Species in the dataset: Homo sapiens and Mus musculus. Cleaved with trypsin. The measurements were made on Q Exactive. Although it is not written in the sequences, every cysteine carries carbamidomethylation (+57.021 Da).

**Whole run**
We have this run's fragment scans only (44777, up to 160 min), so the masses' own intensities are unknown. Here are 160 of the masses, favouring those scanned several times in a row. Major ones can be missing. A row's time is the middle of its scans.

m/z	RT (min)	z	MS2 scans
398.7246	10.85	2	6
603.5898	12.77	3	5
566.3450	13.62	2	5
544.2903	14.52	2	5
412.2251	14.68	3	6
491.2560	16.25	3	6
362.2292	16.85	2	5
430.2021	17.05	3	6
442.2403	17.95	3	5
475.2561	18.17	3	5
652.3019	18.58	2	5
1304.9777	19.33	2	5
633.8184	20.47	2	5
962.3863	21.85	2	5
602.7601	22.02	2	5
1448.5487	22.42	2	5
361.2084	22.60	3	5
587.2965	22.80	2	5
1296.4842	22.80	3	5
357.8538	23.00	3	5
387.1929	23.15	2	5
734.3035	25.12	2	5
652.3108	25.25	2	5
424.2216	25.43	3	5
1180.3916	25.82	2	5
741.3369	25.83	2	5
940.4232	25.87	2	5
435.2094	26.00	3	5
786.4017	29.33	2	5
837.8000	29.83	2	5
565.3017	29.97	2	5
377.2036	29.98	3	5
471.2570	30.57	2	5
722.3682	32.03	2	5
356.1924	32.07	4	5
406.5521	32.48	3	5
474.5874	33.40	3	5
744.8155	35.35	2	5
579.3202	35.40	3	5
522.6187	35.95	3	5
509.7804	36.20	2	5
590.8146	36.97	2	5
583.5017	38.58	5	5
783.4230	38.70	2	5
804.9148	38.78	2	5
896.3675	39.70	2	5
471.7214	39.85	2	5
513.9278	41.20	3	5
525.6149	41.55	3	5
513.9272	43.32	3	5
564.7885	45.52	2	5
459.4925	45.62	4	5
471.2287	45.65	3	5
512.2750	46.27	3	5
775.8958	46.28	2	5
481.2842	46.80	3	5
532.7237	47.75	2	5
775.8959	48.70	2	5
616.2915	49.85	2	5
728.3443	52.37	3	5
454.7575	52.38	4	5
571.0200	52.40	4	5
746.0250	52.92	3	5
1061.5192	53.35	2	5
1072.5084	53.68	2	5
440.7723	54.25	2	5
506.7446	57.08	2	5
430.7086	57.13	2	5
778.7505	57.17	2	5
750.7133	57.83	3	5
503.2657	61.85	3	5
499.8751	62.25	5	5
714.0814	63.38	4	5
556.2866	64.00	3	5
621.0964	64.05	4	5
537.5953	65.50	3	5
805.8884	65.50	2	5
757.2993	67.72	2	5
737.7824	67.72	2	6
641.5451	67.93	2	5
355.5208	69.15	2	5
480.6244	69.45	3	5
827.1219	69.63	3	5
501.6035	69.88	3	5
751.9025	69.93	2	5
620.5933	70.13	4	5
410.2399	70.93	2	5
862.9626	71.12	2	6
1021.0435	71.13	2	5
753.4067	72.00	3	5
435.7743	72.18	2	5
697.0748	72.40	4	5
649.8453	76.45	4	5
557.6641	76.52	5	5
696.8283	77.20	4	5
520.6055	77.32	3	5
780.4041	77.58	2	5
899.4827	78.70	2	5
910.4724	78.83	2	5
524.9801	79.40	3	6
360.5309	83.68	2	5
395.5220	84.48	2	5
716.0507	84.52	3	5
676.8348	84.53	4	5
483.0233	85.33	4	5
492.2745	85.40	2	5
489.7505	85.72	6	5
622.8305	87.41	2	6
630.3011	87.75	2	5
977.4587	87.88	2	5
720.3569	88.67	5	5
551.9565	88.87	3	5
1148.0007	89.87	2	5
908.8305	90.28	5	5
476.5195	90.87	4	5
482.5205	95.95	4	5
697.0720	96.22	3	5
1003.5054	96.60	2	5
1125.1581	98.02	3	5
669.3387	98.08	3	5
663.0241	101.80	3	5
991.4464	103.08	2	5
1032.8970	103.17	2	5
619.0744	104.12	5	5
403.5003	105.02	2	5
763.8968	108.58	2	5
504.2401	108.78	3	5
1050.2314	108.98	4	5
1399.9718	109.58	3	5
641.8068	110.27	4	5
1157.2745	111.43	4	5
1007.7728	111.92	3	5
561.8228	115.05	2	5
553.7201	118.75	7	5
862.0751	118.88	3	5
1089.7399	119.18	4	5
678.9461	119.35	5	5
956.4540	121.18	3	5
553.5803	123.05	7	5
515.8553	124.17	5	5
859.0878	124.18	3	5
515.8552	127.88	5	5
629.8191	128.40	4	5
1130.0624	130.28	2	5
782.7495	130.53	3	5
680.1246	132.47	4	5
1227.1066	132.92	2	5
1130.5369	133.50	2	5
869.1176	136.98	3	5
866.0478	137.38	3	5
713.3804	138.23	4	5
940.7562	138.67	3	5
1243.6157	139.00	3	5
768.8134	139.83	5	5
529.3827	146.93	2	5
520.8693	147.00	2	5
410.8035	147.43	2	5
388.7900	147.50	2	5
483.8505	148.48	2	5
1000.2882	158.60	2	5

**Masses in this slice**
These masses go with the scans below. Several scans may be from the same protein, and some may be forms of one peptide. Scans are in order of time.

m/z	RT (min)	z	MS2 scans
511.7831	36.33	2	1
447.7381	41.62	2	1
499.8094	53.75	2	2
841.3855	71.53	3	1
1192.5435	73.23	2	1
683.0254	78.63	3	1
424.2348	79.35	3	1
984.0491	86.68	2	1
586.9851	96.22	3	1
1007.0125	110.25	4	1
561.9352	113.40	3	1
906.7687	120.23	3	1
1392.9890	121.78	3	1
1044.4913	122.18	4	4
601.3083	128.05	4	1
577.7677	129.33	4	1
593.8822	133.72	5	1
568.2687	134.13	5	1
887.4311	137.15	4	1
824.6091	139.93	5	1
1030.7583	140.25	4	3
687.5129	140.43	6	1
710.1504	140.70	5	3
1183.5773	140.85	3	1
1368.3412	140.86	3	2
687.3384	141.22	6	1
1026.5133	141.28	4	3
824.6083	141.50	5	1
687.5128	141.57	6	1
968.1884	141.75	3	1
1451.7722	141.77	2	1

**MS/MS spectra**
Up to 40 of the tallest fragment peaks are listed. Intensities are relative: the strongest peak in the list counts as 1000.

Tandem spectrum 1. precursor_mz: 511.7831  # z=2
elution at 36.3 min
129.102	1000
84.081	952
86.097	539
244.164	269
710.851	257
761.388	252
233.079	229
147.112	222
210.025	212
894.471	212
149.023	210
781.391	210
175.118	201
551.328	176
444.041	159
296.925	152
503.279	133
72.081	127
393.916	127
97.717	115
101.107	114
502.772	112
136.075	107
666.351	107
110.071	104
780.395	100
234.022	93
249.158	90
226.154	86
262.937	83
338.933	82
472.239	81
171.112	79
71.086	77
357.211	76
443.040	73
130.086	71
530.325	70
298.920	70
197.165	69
Ion assignments: {"imm K-NH3": 84.081, "imm L/I": 86.097, "a1": 101.107, "y1": 175.118, "b3": 357.211, "b4": 472.239, "p-H2O²⁺": 502.772, "p-NH3²⁺": 503.279, "y4": 551.328, "y5": 666.351, "y6": 781.391, "y7": 894.471}
Likeliest peptide: KLDDTKFR [firm, 99%]

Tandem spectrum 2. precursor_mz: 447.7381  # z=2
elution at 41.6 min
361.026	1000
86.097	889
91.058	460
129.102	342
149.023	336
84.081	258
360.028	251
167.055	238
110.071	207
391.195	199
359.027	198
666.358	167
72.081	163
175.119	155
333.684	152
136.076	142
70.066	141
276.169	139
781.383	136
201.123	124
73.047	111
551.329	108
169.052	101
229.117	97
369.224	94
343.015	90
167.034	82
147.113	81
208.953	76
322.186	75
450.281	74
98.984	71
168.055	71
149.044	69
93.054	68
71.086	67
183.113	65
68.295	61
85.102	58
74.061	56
Relative to scan 1, the neutral mass is about 128.09 Da lighter. The peaks in common include that scan's y1, y4, y5 and y6. Shifted by that mass: that scan's b3 to 229.117 (b2 here).
Ion assignments: {"imm T": 74.061, "imm K-NH3": 84.081, "imm L/I": 86.097, "y1": 175.119, "a2": 201.123, "b2": 229.117, "y4²⁺": 276.169, "y2": 322.186, "y5²⁺": 333.684, "y6²⁺": 391.195, "y3": 450.281, "y4": 551.329, "y5": 666.358, "y6": 781.383}
Likeliest peptide: LDDTKFR [firm, 99%]

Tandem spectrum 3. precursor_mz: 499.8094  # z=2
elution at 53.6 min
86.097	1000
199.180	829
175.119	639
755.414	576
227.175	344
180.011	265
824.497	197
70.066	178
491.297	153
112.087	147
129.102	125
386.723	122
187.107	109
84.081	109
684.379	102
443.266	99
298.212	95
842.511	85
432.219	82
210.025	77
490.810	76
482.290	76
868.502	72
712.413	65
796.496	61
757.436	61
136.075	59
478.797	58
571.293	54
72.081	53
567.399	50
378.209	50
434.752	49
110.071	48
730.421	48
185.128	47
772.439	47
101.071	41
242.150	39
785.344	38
Ion assignments: {"imm L/I": 86.097, "imm Q": 101.071, "imm R-NH3": 112.087, "y1": 175.119, "int IA": 185.128, "a2": 199.180, "b2": 227.175, "b3": 298.212, "y6-NH3²⁺": 378.209, "y6²⁺": 386.723, "y3": 432.219, "y7-NH3²⁺": 434.752, "y7²⁺": 443.266, "p-NH3²⁺": 491.297, "b5": 567.399, "y4-NH3": 571.293, "y5-NH3": 684.379, "y6-NH3": 755.414, "y6": 772.439, "b7": 824.497, "y7-NH3": 868.502}
Likeliest peptide: LIALRQER [good, 95%]

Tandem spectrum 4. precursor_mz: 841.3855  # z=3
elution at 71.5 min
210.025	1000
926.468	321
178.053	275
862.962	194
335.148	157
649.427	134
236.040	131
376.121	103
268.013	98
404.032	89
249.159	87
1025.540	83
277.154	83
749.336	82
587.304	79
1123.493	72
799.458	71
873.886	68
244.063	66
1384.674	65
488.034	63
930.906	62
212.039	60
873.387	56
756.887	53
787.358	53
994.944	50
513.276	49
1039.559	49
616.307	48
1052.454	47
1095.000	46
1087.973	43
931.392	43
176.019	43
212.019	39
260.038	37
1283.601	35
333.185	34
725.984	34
Ion assignments: {"a2": 249.159, "b2": 277.154, "y2": 335.148, "y20³⁺": 749.336, "y15²⁺": 873.387, "y15²⁺ 13C": 873.886, "y16²⁺": 930.906, "y17²⁺": 994.944, "y18²⁺": 1052.454, "y19²⁺": 1087.973, "y20²⁺": 1123.493}
Likeliest peptide: YLAADKDGNVTCEREVPGPDCR [good, 90%]

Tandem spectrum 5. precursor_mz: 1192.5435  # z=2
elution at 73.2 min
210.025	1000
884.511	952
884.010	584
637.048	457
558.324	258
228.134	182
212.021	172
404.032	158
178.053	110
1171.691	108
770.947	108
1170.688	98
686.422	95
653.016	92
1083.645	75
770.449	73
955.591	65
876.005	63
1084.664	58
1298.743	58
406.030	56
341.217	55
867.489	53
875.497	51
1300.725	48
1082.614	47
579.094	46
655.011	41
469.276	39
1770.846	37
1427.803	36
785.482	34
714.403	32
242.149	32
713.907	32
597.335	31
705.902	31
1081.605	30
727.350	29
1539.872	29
Ion assignments: nothing assigned
Likeliest peptide: unknown

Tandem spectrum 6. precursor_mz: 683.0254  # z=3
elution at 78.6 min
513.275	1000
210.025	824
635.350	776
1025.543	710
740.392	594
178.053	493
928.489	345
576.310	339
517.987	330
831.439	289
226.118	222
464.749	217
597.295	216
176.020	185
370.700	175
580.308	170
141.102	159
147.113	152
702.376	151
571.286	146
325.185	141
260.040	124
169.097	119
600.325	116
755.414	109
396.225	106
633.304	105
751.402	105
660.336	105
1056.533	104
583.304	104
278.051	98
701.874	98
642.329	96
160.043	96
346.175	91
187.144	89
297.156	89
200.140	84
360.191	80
Ion assignments: {"y1": 147.113, "y2-H2O": 200.140, "y7²⁺": 370.700, "b12²⁺": 597.295, "y7": 740.392, "b11": 1056.533}
Likeliest peptide: GESGNIKAGLEHLPPAEQAK as its M+1 isotope [good, 85%]

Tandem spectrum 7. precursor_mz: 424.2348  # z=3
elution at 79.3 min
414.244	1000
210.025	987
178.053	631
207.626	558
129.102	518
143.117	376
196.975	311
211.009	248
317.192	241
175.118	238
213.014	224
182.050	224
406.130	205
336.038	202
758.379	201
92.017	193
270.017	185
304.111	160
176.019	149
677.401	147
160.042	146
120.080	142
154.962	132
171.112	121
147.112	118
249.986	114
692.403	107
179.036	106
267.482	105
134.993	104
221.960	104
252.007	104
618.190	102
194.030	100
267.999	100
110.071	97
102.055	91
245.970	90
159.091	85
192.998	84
Ion assignments: {"imm W": 159.091, "y1": 175.118, "y4²⁺": 207.626, "y3": 317.192, "y4": 414.244, "b7": 758.379}
Likeliest peptide: SKWLAGDVPAAR [good, 90%]

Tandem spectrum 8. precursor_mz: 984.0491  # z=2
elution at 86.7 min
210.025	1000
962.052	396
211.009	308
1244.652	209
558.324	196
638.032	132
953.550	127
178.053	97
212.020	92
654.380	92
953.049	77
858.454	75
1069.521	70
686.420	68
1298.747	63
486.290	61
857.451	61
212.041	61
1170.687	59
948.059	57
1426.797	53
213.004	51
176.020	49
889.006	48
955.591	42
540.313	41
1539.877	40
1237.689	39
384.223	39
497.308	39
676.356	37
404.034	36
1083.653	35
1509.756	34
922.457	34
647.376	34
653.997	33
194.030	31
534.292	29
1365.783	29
Ion assignments: {"y6-H2O": 540.313, "y6": 558.324, "y7": 686.420, "b9-H2O": 922.457, "b10": 1069.521}
Likeliest peptide: QVQLQQSGAELVKPGASVK [tentative, 60%]

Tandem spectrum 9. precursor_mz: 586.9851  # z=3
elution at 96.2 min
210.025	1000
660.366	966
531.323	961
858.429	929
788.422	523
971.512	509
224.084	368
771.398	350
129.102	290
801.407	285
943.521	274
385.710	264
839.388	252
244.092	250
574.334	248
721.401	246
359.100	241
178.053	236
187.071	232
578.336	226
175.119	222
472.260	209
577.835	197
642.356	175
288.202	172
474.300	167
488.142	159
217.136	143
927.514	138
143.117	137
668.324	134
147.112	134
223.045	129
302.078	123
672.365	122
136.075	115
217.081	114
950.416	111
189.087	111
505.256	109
Ion assignments: {"y1": 175.119, "int EG": 187.071, "a2": 189.087, "b2": 217.081, "y2": 288.202, "y7-H2O²⁺": 385.710, "y4": 474.300, "y5": 531.323, "y6-H2O": 642.356, "y6": 660.366, "b6": 672.365, "y7-NH3": 771.398, "y7": 788.422, "b7": 801.407, "b8": 858.429, "a9": 943.521, "b9": 971.512}
Likeliest peptide: SELRSVEGLQEGSVLR [firm, 99%]

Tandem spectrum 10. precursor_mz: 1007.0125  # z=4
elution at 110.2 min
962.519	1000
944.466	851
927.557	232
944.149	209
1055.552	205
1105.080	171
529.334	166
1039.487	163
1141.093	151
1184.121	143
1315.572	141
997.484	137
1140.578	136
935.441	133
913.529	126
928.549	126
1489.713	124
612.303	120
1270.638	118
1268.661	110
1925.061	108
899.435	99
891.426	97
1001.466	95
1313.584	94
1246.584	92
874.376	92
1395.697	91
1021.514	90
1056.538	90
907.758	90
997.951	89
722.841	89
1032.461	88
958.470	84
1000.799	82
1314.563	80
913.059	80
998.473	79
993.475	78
Ion assignments: {"y5": 529.334, "b19-H2O²⁺": 899.435, "y9": 927.557, "y18²⁺": 962.519, "b21²⁺": 993.475, "b10-NH3": 1039.487, "y20²⁺": 1055.552, "b10": 1056.538, "y21²⁺": 1105.080, "y23²⁺": 1184.121, "b15": 1489.713}
Likeliest peptide: SVEPSEVKQ[Deamidated]ATSTSGPASAVADPPSTEKEIDPTSIPTAIK as its M+1 isotope [tentative, 55%]

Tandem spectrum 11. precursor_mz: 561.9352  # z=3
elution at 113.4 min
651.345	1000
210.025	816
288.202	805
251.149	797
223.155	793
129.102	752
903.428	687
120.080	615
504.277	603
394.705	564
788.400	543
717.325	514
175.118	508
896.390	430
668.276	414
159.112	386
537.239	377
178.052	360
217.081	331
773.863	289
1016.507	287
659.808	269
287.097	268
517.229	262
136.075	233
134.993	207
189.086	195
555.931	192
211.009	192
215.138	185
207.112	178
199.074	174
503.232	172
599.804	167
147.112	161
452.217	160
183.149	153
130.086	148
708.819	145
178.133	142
Ion assignments: {"imm F": 120.080, "y1": 175.118, "int SE-CO": 189.086, "int SE": 217.081, "a2": 223.155, "b2": 251.149, "int DGN": 287.097, "y2": 288.202, "y6²⁺": 394.705, "y7²⁺": 452.217, "y4": 504.277, "b9²⁺": 517.229, "b5": 537.239, "p-H2O³⁺": 555.931, "y5": 651.345, "y11²⁺": 659.808, "b6": 668.276, "y12-NH3²⁺": 708.819, "y12²⁺": 717.325, "y13²⁺": 773.863, "y6": 788.400, "b8": 896.390, "y7": 903.428, "y8": 1016.507}
Likeliest peptide: HLDGNMLDHFSELR [firm, 99%]

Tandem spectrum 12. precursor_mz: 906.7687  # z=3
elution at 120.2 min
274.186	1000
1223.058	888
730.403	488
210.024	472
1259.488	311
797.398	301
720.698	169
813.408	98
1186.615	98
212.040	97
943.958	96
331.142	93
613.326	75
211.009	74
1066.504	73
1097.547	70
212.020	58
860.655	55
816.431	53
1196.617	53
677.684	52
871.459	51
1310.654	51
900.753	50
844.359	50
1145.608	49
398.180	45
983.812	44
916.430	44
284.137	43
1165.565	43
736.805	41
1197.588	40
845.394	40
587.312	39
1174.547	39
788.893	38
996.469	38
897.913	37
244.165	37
Ion assignments: {"y2": 274.186, "y5": 587.312, "y13²⁺": 730.403, "b14²⁺": 736.805, "y15²⁺": 816.431, "b7": 844.359, "y8": 871.459, "p-H2O³⁺": 900.753, "b20²⁺": 1066.504, "b23²⁺": 1223.058, "b12": 1259.488}
Likeliest peptide: [Acetyl]-SGWADERGGEGDGRIYVGNLPTDVR [good, 90%]

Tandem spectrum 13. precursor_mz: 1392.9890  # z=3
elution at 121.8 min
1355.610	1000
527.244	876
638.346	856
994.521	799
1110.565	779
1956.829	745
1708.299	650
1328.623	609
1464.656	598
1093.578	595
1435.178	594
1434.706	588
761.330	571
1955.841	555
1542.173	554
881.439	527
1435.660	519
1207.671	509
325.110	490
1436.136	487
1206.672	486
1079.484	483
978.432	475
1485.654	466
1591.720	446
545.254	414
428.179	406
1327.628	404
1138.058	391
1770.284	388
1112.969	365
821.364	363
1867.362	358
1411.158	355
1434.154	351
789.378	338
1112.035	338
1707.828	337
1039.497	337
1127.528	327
Ion assignments: {"b5-H2O": 527.244, "b5": 545.254, "y6": 638.346, "b7": 761.330, "y8": 881.439, "b18²⁺": 978.432, "y9": 994.521, "y10": 1093.578, "y21²⁺": 1110.565, "b21²⁺": 1112.969, "y11": 1206.672, "y11 13C": 1207.671, "b12": 1355.610, "y32²⁺": 1707.828, "b18": 1955.841, "b18 13C": 1956.829}
Likeliest peptide: KEEGTSEPPREN[Deamidated]GLDEGEPGDETTGQEVIVIQDTGFSVK as its M+2 isotope [good, 90%]

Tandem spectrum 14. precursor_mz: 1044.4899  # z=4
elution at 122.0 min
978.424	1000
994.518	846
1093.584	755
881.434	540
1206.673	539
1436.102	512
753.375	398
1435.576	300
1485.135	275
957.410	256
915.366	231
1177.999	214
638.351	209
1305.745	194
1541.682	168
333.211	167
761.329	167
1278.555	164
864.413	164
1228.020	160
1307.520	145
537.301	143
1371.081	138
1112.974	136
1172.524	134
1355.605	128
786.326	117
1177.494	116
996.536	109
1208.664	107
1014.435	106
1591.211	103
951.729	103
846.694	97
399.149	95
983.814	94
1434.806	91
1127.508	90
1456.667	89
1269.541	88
Ion assignments: {"y3": 333.211, "int EPGD": 399.149, "y5": 537.301, "y6": 638.351, "y7": 753.375, "b7": 761.329, "y8-NH3": 864.413, "y8": 881.434, "b27³⁺": 957.410, "b18²⁺": 978.424, "y9": 994.518, "y10": 1093.584, "b21²⁺": 1112.974, "b22²⁺": 1177.494, "b22²⁺ 13C": 1177.999, "y11": 1206.673, "b23²⁺": 1228.020, "b24-H2O²⁺": 1269.541, "y12": 1305.745, "b12": 1355.605, "b26²⁺": 1371.081, "b28²⁺": 1485.135, "b29²⁺": 1541.682, "b30²⁺": 1591.211}
Likeliest peptide: KEEGTSEPPREN[Deamidated]GLDEGEPGDETTGQEVIVIQDTGFSVK [good, 85%]

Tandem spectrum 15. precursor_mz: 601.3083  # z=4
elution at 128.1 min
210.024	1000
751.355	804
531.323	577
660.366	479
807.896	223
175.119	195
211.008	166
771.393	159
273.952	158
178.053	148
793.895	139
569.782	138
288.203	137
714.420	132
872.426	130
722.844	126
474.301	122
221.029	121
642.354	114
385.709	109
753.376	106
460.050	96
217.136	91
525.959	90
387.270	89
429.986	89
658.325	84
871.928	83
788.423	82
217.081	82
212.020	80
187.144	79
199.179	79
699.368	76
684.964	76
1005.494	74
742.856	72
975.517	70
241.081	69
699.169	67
Compared with scan 9, this peptide measures about 643.27 Da heavier. The peaks in common include scan 9's y1, y2, y4, y5, y6 and y7.
Ion assignments: {"y1": 175.119, "int SE": 217.081, "a2": 217.136, "y2": 288.203, "y7-H2O²⁺": 385.709, "y3": 387.270, "y4": 474.301, "y5": 531.323, "y6-H2O": 642.354, "b11²⁺": 658.325, "y6": 660.366, "b12²⁺": 722.844, "b13²⁺": 751.355, "y7-NH3": 771.393, "y7": 788.423, "b14²⁺": 807.896, "b15²⁺": 871.928, "b15²⁺ 13C": 872.426}
Likeliest peptide: MLDHFSELRSVEGLQEGSVLR [firm, 99%]

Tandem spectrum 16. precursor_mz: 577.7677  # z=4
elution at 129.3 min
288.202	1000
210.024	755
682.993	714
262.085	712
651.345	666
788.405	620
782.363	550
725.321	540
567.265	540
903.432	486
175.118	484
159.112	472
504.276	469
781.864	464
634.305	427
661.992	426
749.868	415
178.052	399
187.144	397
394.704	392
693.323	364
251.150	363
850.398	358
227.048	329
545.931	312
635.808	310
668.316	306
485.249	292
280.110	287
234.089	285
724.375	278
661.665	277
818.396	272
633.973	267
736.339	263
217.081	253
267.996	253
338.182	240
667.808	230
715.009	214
Relative to scan 11, this peptide measures about 624.26 Da heavier. The peaks in common include that scan's y1, y2, y4, y5, y6, y6²⁺ and y7.
Ion assignments: {"y1": 175.118, "int SE": 217.081, "a2": 234.089, "int LH": 251.150, "b2": 262.085, "y2": 288.202, "int SLH": 338.182, "y6²⁺": 394.704, "int FSLH": 485.249, "y4": 504.276, "y14³⁺": 567.265, "y16³⁺": 633.973, "y16³⁺ 13C": 634.305, "y11-CH4SO²⁺": 635.808, "y5": 651.345, "y11²⁺": 667.808, "y11²⁺ 13C": 668.316, "y17³⁺": 682.993, "y12-CH4SO²⁺": 693.323, "y12²⁺": 725.321, "y18³⁺": 736.339, "y13-CH4SO²⁺": 749.868, "y13²⁺": 781.864, "y13²⁺ 13C": 782.363, "y6": 788.405, "y14-CH4SO²⁺": 818.396, "y14²⁺": 850.398, "y7": 903.432}
Likeliest peptide: TCFSLHLDGNM[Oxidation]LDHFSELR [firm, 99%]

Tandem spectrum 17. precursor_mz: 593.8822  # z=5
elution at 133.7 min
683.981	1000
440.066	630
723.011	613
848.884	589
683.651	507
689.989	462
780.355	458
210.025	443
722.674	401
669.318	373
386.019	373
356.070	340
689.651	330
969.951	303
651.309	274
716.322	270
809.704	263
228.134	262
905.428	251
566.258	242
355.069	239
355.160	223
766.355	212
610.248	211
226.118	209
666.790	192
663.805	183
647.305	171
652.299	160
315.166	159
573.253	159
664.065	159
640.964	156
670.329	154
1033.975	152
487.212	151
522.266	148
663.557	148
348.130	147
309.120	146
Ion assignments: {"int PQ": 226.118, "b2": 228.134, "b3": 315.166, "int PQE": 355.160, "y7²⁺": 487.212, "b5-H2O": 522.266, "y13³⁺": 566.258, "y4": 573.253, "y9²⁺": 610.248, "b6-H2O": 651.309, "y10²⁺": 666.790, "b6": 669.318, "y16³⁺": 689.651, "y16³⁺ 13C": 689.989, "y11²⁺": 716.322, "y17³⁺": 722.674, "y17³⁺ 13C": 723.011, "y18³⁺": 766.355, "y12²⁺": 780.355, "y13²⁺": 848.884, "y14²⁺": 905.428, "y15²⁺": 969.951, "y16²⁺": 1033.975}
Likeliest peptide: QVSPQEMVQEIHQVLMDREDTCHR [firm, 99%]

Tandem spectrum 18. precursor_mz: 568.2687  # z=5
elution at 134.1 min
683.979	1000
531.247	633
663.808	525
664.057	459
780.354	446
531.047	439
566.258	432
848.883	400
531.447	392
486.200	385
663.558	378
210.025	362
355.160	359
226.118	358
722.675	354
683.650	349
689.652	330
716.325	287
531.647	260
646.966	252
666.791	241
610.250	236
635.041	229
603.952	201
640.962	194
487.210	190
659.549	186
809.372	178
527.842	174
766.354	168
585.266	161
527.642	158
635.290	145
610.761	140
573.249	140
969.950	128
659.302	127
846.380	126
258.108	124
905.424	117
Relative to scan 17, the neutral mass is about 128.07 Da lighter. Recurring here: scan 17's y12²⁺, y13²⁺, y13³⁺, y14²⁺, y15²⁺, y16³⁺, y17³⁺ and y18³⁺.
Ion assignments: {"int PQE": 355.160, "int PQEM": 486.200, "y7²⁺": 487.210, "y21⁵⁺": 531.047, "y21⁵⁺ 13C": 531.247, "y21⁵⁺ 13C2": 531.447, "y21⁵⁺ 13C3": 531.647, "y13³⁺": 566.258, "y4": 573.249, "int PQEMV": 585.266, "y14³⁺": 603.952, "y9²⁺": 610.250, "y15³⁺": 646.966, "y10²⁺": 666.791, "y16³⁺": 689.652, "y11²⁺": 716.325, "y17³⁺": 722.675, "y18³⁺": 766.354, "y12²⁺": 780.354, "y19³⁺": 809.372, "y13²⁺": 848.883, "y14²⁺": 905.424, "y15²⁺": 969.950}
Likeliest peptide: VSPQEMVQEIHQVLMDREDTCHR [firm, 99%]

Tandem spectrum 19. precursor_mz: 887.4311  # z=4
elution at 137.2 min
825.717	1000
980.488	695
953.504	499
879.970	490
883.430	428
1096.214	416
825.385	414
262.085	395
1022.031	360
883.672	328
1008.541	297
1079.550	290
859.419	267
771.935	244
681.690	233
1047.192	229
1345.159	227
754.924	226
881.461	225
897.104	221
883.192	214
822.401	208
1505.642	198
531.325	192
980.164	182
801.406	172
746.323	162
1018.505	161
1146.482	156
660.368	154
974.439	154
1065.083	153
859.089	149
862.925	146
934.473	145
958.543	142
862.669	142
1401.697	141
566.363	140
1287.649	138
Ion assignments: {"b2": 262.085, "y5": 531.325, "y6": 660.368, "y18³⁺": 681.690, "b6": 746.323, "y14²⁺": 771.935, "y21³⁺": 801.406, "b7": 859.419, "y16²⁺": 879.970, "y25³⁺": 934.473, "y17²⁺": 953.504, "y9": 958.543, "b8": 974.439, "y26³⁺": 980.164, "y18²⁺": 1022.031, "y19²⁺": 1079.550}
Likeliest peptide: TCFSLHLDGNMLDHFSELRSVEGLQEGSVLR [good, 90%]

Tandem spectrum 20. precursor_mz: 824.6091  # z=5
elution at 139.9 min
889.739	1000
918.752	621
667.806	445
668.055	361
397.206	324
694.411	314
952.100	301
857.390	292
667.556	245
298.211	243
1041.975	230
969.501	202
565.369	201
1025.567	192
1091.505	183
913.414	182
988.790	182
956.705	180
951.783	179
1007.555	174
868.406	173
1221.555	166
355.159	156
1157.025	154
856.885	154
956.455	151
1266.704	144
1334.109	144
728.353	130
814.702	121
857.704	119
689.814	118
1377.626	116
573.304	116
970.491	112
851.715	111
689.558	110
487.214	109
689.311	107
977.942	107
Ion assignments: {"b3": 298.211, "int PQE": 355.159, "int PGIE": 397.206, "y7²⁺": 487.214, "b6": 565.369, "int PFSLQ": 573.304, "b7": 694.411, "y19³⁺": 814.702, "y13²⁺": 856.885, "y20³⁺": 857.390, "y21³⁺": 889.739, "y14²⁺": 913.414, "y22³⁺": 918.752, "y23³⁺": 951.783, "y15²⁺": 977.942, "b10-H2O": 1007.555, "b10": 1025.567, "y16²⁺": 1041.975, "y17²⁺": 1091.505, "y18²⁺": 1157.025, "y19²⁺": 1221.555, "b12": 1266.704, "y21²⁺": 1334.109, "y22²⁺": 1377.626}
Likeliest peptide: ILAPGIEPFSLQVSPQEMVQEIHQVLM[Oxidation]DREDTCHR [good, 90%]

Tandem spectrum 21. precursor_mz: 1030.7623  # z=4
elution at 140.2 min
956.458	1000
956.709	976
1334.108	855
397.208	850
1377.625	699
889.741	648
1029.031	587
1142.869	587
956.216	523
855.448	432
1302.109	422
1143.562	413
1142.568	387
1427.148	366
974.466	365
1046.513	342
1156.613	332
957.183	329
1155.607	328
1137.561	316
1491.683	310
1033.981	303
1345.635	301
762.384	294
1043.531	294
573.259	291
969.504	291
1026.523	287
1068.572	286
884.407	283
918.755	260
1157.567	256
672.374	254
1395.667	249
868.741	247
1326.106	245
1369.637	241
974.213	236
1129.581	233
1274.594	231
Ion assignments: {"int PGIE": 397.208, "y4": 573.259, "int PFSLQV": 672.374, "y21³⁺": 889.741, "y22³⁺": 918.755, "y16²⁺": 1033.981, "y32³⁺": 1274.594, "y21-CH4SO²⁺": 1302.109, "y21²⁺": 1334.108, "y22²⁺": 1377.625, "y23²⁺": 1427.148}
Likeliest peptide: ILAPGIEPFSLQVSPQEM[Oxidation]VQEIHQVLMDREDTCHR as its M+1 isotope [tentative, 50%]; or ILAPGIEPFSLQVSPQEMVQEIHQVLM[Oxidation]DREDTCHR as its M+1 isotope [speculative, 5%]

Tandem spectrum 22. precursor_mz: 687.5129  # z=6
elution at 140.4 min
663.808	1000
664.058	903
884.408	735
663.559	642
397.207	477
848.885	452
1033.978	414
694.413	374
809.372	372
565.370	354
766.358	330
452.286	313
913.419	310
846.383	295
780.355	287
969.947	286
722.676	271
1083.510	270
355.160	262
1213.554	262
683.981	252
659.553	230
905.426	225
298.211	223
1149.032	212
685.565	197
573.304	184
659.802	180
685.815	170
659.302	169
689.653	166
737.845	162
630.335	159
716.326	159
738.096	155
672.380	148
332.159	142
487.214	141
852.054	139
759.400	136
Ion assignments: {"b3": 298.211, "int PFS": 332.159, "int PQE": 355.160, "int PGIE": 397.207, "b5": 452.286, "y7²⁺": 487.214, "b6": 565.370, "int PFSLQ": 573.304, "y16³⁺": 689.653, "b7": 694.413, "y11²⁺": 716.326, "y17³⁺": 722.676, "y12²⁺": 780.355, "y13²⁺": 848.885, "y14²⁺": 905.426, "y15²⁺": 969.947, "y16²⁺": 1033.978, "y17²⁺": 1083.510}
Likeliest peptide: ILAPGIEPFSLQVSPQEM[Oxidation]VQEIHQVLMDREDTCHR as its M+1 isotope [fair, 70%]; or ILAPGIEP[Oxidation]FSLQVSPQEMVQEIHQVLMDREDTCHR as its M+1 isotope [speculative, 10%]; or ILAPGIEPFSLQVSP[Oxidation]QEMVQEIHQVLMDREDTCHR as its M+1 isotope [speculative, 10%]

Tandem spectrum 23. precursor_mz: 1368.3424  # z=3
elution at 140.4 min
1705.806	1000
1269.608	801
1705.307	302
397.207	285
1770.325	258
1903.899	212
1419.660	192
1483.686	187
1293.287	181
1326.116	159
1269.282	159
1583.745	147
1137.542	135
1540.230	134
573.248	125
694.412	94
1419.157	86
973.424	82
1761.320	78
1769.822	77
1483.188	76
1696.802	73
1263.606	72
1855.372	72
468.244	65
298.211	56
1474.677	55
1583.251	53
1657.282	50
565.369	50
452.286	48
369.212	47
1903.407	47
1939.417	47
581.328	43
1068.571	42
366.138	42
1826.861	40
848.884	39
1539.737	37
Relative to scan 20, this peptide measures about 16.00 Da lighter. Shared peaks include scan 20's b3, b6 and b7. Moved by the same mass, divided by the ion's charge: scan 20's y13²⁺ to 848.884, y21²⁺ to 1326.116.
Ion assignments: {"b3": 298.211, "int PGIE": 397.207, "b5": 452.286, "b6": 565.369, "b7": 694.412, "y13²⁺": 848.884, "y7": 973.424, "y21²⁺": 1326.116, "y23²⁺": 1419.157, "y23²⁺ 13C": 1419.660, "y24-NH3²⁺": 1474.677, "y24²⁺": 1483.188, "y24²⁺ 13C": 1483.686, "y25²⁺": 1539.737, "y26²⁺": 1583.251, "y26²⁺ 13C": 1583.745, "y28-NH3²⁺": 1696.802, "y28²⁺": 1705.307, "y28²⁺ 13C": 1705.806, "y29-NH3²⁺": 1761.320, "y29²⁺": 1769.822, "y29²⁺ 13C": 1770.325, "y32²⁺": 1903.407}
Likeliest peptide: ILAPGIEPFSLQVSPQEMVQEIHQVLMDREDTCHR [good, 90%]

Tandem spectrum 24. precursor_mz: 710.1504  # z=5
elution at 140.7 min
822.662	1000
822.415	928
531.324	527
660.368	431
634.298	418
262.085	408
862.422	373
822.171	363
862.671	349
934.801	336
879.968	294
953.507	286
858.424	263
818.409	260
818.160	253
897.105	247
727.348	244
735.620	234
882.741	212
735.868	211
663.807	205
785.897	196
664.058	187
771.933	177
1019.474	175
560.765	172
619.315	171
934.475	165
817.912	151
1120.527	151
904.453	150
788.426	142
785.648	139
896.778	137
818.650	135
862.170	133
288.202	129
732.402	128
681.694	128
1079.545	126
The same neutral mass as scan 19, at another charge, but 4 min later. Shared peaks include scan 19's y5, y6, y14²⁺, y16²⁺, y17²⁺, y18³⁺, y19²⁺ and y25³⁺.
Ion assignments: {"b2": 262.085, "y2": 288.202, "y5": 531.324, "y6": 660.368, "y18³⁺": 681.694, "y14²⁺": 771.933, "y7": 788.426, "y23³⁺": 858.424, "y16²⁺": 879.968, "b23³⁺": 882.741, "y24³⁺": 896.778, "y24³⁺ 13C": 897.105, "y25³⁺": 934.475, "y25³⁺ 13C": 934.801, "y17²⁺": 953.507, "y19²⁺": 1079.545}
Likeliest peptide: TCFSLHLDGNMLDHFSELRSVEGLQEGSVLR [good, 90%]

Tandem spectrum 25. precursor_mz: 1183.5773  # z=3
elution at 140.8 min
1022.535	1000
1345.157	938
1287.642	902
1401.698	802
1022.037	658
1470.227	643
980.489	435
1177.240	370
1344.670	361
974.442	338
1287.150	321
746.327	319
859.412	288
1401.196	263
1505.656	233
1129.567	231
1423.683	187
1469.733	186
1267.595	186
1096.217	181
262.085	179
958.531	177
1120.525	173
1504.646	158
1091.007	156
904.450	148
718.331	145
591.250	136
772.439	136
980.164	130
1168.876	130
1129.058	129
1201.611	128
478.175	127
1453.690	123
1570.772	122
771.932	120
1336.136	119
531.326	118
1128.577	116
Ion assignments: {"b2": 262.085, "b4-H2O": 478.175, "y5": 531.326, "a6": 718.331, "b6": 746.327, "y14²⁺": 771.932, "y14²⁺ 13C": 772.439, "b7": 859.412, "y9": 958.531, "b8": 974.442, "y18²⁺": 1022.037, "y18²⁺ 13C": 1022.535, "p-NH3³⁺": 1177.240, "y21²⁺": 1201.611, "y23²⁺": 1287.150, "y23²⁺ 13C": 1287.642, "y24-NH3²⁺": 1336.136, "y24²⁺": 1344.670, "y25²⁺": 1401.196, "y25²⁺ 13C": 1401.698, "y26²⁺": 1469.733, "y26²⁺ 13C": 1470.227, "b13": 1504.646, "b13 13C": 1505.656}
Likeliest peptide: TCFSLHLDGNMLDHFSELRSVEGLQEGSVLR as its M+2 isotope [fair, 80%]; or TCFSLHLDGN[Deamidated]MLDHFSELRSVEGLQEGSVLR as its M+1 isotope [speculative, 10%]

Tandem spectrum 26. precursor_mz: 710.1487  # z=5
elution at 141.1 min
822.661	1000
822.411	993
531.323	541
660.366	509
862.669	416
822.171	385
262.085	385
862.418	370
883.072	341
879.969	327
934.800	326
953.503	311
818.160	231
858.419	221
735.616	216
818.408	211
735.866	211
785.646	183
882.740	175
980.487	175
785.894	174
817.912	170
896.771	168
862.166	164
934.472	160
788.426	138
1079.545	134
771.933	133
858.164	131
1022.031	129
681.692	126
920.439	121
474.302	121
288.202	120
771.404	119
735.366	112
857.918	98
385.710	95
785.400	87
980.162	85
Same precursor as scan 24 and at about the same time. Recurring here: that scan's y7, y14²⁺, y16²⁺, y17²⁺, y18³⁺, y19²⁺, y24³⁺ and y25³⁺.
Ion assignments: {"b2": 262.085, "y2": 288.202, "y7-H2O²⁺": 385.710, "y4": 474.302, "y5": 531.323, "y6": 660.366, "y18³⁺": 681.692, "y7-NH3": 771.404, "y14²⁺": 771.933, "y7": 788.426, "y16²⁺": 879.969, "b23³⁺": 882.740, "b23³⁺ 13C": 883.072, "y24³⁺": 896.771, "b24³⁺": 920.439, "y25³⁺": 934.472, "y25³⁺ 13C": 934.800, "y17²⁺": 953.503, "y18²⁺": 1022.031, "y19²⁺": 1079.545}
Likeliest peptide: TCFSLHLDGNMLDHFSELRSVEGLQEGSVLR [firm, 99%]

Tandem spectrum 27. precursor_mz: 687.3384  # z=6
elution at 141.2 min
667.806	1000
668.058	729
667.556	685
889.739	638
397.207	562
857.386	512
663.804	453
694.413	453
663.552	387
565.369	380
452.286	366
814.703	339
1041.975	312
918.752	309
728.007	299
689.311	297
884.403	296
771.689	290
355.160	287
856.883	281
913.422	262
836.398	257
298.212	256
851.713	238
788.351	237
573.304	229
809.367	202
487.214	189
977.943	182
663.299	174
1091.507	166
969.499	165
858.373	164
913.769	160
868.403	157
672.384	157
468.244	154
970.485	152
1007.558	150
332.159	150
The same neutral mass as scan 20, in a different charge state. Recurring here: scan 20's y14²⁺, y15²⁺, y16²⁺, y17²⁺, y19³⁺, y20³⁺, y21³⁺ and y22³⁺.
Ion assignments: {"b3": 298.212, "int PFS": 332.159, "int PQE": 355.160, "int PGIE": 397.207, "b5": 452.286, "y7²⁺": 487.214, "b6": 565.369, "int PFSLQ": 573.304, "b7": 694.413, "y17³⁺": 728.007, "y18³⁺": 771.689, "y12²⁺": 788.351, "y19³⁺": 814.703, "y13²⁺": 856.883, "y20³⁺": 857.386, "y21³⁺": 889.739, "y14²⁺": 913.422, "y22³⁺": 918.752, "y15²⁺": 977.943, "b10-H2O": 1007.558, "y16²⁺": 1041.975, "y17²⁺": 1091.507}
Likeliest peptide: ILAPGIEPFSLQVSPQEMVQEIHQVLM[Oxidation]DREDTCHR [good, 90%]

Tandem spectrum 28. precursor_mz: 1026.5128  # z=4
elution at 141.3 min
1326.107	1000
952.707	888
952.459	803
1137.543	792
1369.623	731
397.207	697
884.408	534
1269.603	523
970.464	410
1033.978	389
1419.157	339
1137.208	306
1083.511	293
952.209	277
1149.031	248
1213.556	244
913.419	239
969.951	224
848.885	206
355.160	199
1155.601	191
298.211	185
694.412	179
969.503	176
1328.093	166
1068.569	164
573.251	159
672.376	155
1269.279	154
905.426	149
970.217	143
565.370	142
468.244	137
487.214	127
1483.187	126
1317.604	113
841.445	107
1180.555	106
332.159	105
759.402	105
The same neutral mass as scan 23, in a different charge state. The peaks in common include that scan's b3, b6, b7, y13²⁺, y21²⁺, y23²⁺ and y24²⁺.
Ion assignments: {"b3": 298.211, "int PFS": 332.159, "int PQE": 355.160, "int PGIE": 397.207, "y7²⁺": 487.214, "b6": 565.370, "y4": 573.251, "b7": 694.412, "y13²⁺": 848.885, "y21³⁺": 884.408, "y14²⁺": 905.426, "y22³⁺": 913.419, "y32⁴⁺": 952.209, "y32⁴⁺ 13C": 952.459, "y32⁴⁺ 13C2": 952.707, "y15²⁺": 969.951, "y16²⁺": 1033.978, "y17²⁺": 1083.511, "y28³⁺": 1137.208, "y28³⁺ 13C": 1137.543, "y18²⁺": 1149.031, "y19²⁺": 1213.556, "y32³⁺": 1269.279, "y32³⁺ 13C": 1269.603, "y21-NH3²⁺": 1317.604, "y21²⁺": 1326.107, "y22²⁺": 1369.623, "y23²⁺": 1419.157, "y24²⁺": 1483.187}
Likeliest peptide: ILAPGIEPFSLQVSPQEMVQEIHQVLMDREDTCHR [good, 90%]

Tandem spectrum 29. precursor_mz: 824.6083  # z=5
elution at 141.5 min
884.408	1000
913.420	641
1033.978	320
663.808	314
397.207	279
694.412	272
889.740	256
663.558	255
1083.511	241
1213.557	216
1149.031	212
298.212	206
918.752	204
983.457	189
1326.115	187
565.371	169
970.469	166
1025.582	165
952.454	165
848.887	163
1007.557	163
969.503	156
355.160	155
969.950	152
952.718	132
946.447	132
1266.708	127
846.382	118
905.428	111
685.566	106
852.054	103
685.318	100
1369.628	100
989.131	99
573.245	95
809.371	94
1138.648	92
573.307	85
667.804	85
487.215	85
Same precursor as scan 20, but 2 min later. A modification may sit on another residue here, which would move the fragments between the two sites. Recurring here: that scan's b3, b6, b7, b12, y7²⁺, y21³⁺ and y22³⁺.
Ion assignments: {"b3": 298.212, "int PQE": 355.160, "int PGIE": 397.207, "y7²⁺": 487.215, "b6": 565.371, "b7": 694.412, "y13²⁺": 848.887, "y21³⁺": 889.740, "y14²⁺": 905.428, "y22³⁺": 918.752, "y15²⁺": 969.950, "b10-H2O": 1007.557, "y16²⁺": 1033.978, "y17²⁺": 1083.511, "b11": 1138.648, "b12": 1266.708}
Likeliest peptide: ILAPGIEPFSLQVSPQEM[Oxidation]VQEIHQVLMDREDTCHR [fair, 80%]

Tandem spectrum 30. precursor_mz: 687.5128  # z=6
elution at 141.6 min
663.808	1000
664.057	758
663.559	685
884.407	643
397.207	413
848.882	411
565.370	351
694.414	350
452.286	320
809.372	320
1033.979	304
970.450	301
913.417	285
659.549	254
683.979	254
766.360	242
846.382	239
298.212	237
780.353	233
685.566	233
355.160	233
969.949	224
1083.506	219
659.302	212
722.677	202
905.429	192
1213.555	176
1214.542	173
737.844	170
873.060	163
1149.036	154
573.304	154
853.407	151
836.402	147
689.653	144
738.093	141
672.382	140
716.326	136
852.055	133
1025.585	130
Ion assignments: {"b3": 298.212, "int PQE": 355.160, "int PGIE": 397.207, "b5": 452.286, "b6": 565.370, "int PFSLQ": 573.304, "y16³⁺": 689.653, "b7": 694.414, "y11²⁺": 716.326, "y17³⁺": 722.677, "y12²⁺": 780.353, "y13²⁺": 848.882, "y14²⁺": 905.429, "y15²⁺": 969.949, "y15²⁺ 13C": 970.450, "y16²⁺": 1033.979, "y17²⁺": 1083.506}
Likeliest peptide: ILAPGIEPFSLQVSPQEM[Oxidation]VQEIHQVLMDREDTCHR as its M+1 isotope [fair, 75%]; or ILAPGIEP[Oxidation]FSLQVSPQEMVQEIHQVLMDREDTCHR as its M+1 isotope [speculative, 5%]; or ILAPGIEPFSLQVSP[Oxidation]QEMVQEIHQVLMDREDTCHR as its M+1 isotope [speculative, 5%]

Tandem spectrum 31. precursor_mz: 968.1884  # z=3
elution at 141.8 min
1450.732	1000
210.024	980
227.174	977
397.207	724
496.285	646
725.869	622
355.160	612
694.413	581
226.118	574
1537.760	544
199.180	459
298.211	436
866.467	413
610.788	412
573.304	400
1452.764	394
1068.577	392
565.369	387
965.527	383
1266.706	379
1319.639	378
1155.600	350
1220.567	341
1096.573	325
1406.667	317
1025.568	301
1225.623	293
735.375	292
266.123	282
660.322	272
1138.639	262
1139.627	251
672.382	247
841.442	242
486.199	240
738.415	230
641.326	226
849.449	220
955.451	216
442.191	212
Against scan 23, this peptide measures about 1200.46 Da lighter. Shared peaks include scan 23's b3, b6 and b7. Moved by the same mass, divided by the ion's charge: that scan's y21²⁺ to 725.869 (y12²⁺ here).
Ion assignments: {"a2": 199.180, "int PQ": 226.118, "b2": 227.174, "int HQ": 266.123, "b3": 298.211, "int PQE": 355.160, "int PGIE": 397.207, "int SPQE": 442.191, "int PQEM": 486.199, "y4": 496.285, "b6": 565.369, "int PFSLQ": 573.304, "int PGIEPF": 641.326, "b7": 694.413, "y12²⁺": 725.869, "y6": 738.415, "y7-NH3": 849.449, "y7": 866.467, "y8": 965.527, "b10": 1025.568, "y9": 1096.573, "b11": 1138.639, "y10": 1225.623, "b12": 1266.706, "y12": 1450.732, "y13": 1537.760}
Likeliest peptide: ILAPGIEPFSLQVSPQEMVQEIHQVL [firm, 99%]

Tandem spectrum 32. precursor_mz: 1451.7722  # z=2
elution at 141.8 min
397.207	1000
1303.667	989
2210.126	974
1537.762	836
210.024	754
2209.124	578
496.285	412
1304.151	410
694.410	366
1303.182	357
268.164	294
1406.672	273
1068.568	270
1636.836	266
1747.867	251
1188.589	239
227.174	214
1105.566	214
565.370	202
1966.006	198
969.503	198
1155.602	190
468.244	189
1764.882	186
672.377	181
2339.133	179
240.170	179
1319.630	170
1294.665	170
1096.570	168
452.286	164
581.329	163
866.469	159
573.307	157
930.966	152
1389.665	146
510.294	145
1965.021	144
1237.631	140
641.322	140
The same neutral mass as scan 31, in a different charge state and at about the same time. The peaks in common include that scan's b2, b6, b7, y4, y7, y9 and y13.
Ion assignments: {"b2": 227.174, "int PGI": 268.164, "int PGIE": 397.207, "b5": 452.286, "y4": 496.285, "b6": 565.370, "b7": 694.410, "y7": 866.469, "y9": 1096.570, "y13": 1537.762, "y14": 1636.836, "y15-NH3": 1747.867, "y15": 1764.882, "y17": 1965.021, "y19": 2209.124, "y19 13C": 2210.126}
Likeliest peptide: ILAPGIEPFSLQVSPQEMVQEIHQVL [good, 90%]

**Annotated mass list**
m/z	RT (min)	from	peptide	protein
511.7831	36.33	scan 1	KLDDTKFR	SRSF9
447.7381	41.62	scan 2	LDDTKFR	SRSF9
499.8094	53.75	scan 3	LIALRQER	RSRC1
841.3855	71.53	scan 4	YLAADKDGNVTCEREVPGPDCR	FSCN1
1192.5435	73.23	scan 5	unassigned	-
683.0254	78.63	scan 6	GESGNIKAGLEHLPPAEQAK as its M+1 isotope	RSRC1
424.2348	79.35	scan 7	SKWLAGDVPAAR	PRPF6
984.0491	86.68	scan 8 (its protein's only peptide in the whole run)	QVQLQQSGAELVKPGASVK (uncertain)	Ighv1-62-2, if the peptide is right (rests on one peptide)
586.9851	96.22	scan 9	SELRSVEGLQEGSVLR	Cluh
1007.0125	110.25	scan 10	SVEPSEVKQ[Deamidated]ATSTSGPASAVADPPSTEKEIDPTSIPTAIK as its M+1 isotope (uncertain)	RSRC1, if the peptide is right
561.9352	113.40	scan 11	HLDGNMLDHFSELR	Cluh
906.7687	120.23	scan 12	[Acetyl]-SGWADERGGEGDGRIYVGNLPTDVR	SRSF9
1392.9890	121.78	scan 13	KEEGTSEPPREN[Deamidated]GLDEGEPGDETTGQEVIVIQDTGFSVK as its M+2 isotope	Cluh
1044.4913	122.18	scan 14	KEEGTSEPPREN[Deamidated]GLDEGEPGDETTGQEVIVIQDTGFSVK	Cluh
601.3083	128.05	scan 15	MLDHFSELRSVEGLQEGSVLR	Cluh
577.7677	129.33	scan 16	TCFSLHLDGNM[Oxidation]LDHFSELR	Cluh
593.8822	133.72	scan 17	QVSPQEMVQEIHQVLMDREDTCHR	Cluh
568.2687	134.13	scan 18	VSPQEMVQEIHQVLMDREDTCHR	Cluh
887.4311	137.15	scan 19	TCFSLHLDGNMLDHFSELRSVEGLQEGSVLR	Cluh
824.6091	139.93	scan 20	ILAPGIEPFSLQVSPQEMVQEIHQVLM[Oxidation]DREDTCHR	Cluh
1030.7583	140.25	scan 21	ILAPGIEPFSLQVSPQEM[Oxidation]VQEIHQVLMDREDTCHR as its M+1 isotope (only a guess)	Cluh, if the peptide is right
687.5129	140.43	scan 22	ILAPGIEPFSLQVSPQEM[Oxidation]VQEIHQVLMDREDTCHR as its M+1 isotope (site uncertain)	Cluh
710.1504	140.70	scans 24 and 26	TCFSLHLDGNMLDHFSELRSVEGLQEGSVLR	Cluh
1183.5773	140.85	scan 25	TCFSLHLDGNMLDHFSELRSVEGLQEGSVLR as its M+2 isotope (uncertain)	Cluh
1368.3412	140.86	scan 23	ILAPGIEPFSLQVSPQEMVQEIHQVLMDREDTCHR	Cluh
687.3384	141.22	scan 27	ILAPGIEPFSLQVSPQEMVQEIHQVLM[Oxidation]DREDTCHR	Cluh
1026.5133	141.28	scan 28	ILAPGIEPFSLQVSPQEMVQEIHQVLMDREDTCHR	Cluh
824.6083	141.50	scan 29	ILAPGIEPFSLQVSPQEM[Oxidation]VQEIHQVLMDREDTCHR (uncertain)	Cluh, if the peptide is right
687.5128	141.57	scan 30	ILAPGIEPFSLQVSPQEM[Oxidation]VQEIHQVLMDREDTCHR as its M+1 isotope (site uncertain)	Cluh
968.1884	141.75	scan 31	ILAPGIEPFSLQVSPQEMVQEIHQVL	Cluh
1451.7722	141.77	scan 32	ILAPGIEPFSLQVSPQEMVQEIHQVL	Cluh

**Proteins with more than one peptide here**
- Scans 1, 2 and 12: 3 peptides of Serine/arginine-rich splicing factor 9 (SRSF9, Q13242, Homo sapiens). These scans cover residues 2-26 and 164-171 of its 221 residues.
- Scans 3 and 6: 2 peptides of Serine/Arginine-related protein 53 (RSRC1, Q96IZ7, Homo sapiens). These scans cover residues 165-184 and 320-327 of its 334 residues. Scan 10 may belong here too.
- Scans 9, 11, 13, 14, 15, 16, 17, 18, 19, 20, 22, 23, 24, 25, 26, 27, 28, 30, 31 and 32: 10 peptides of Clustered mitochondria protein homolog (Cluh, Q5SW19, Mus musculus). These scans cover residues 13-117 of its 1315 residues. Scans 21 and 29 may belong here too.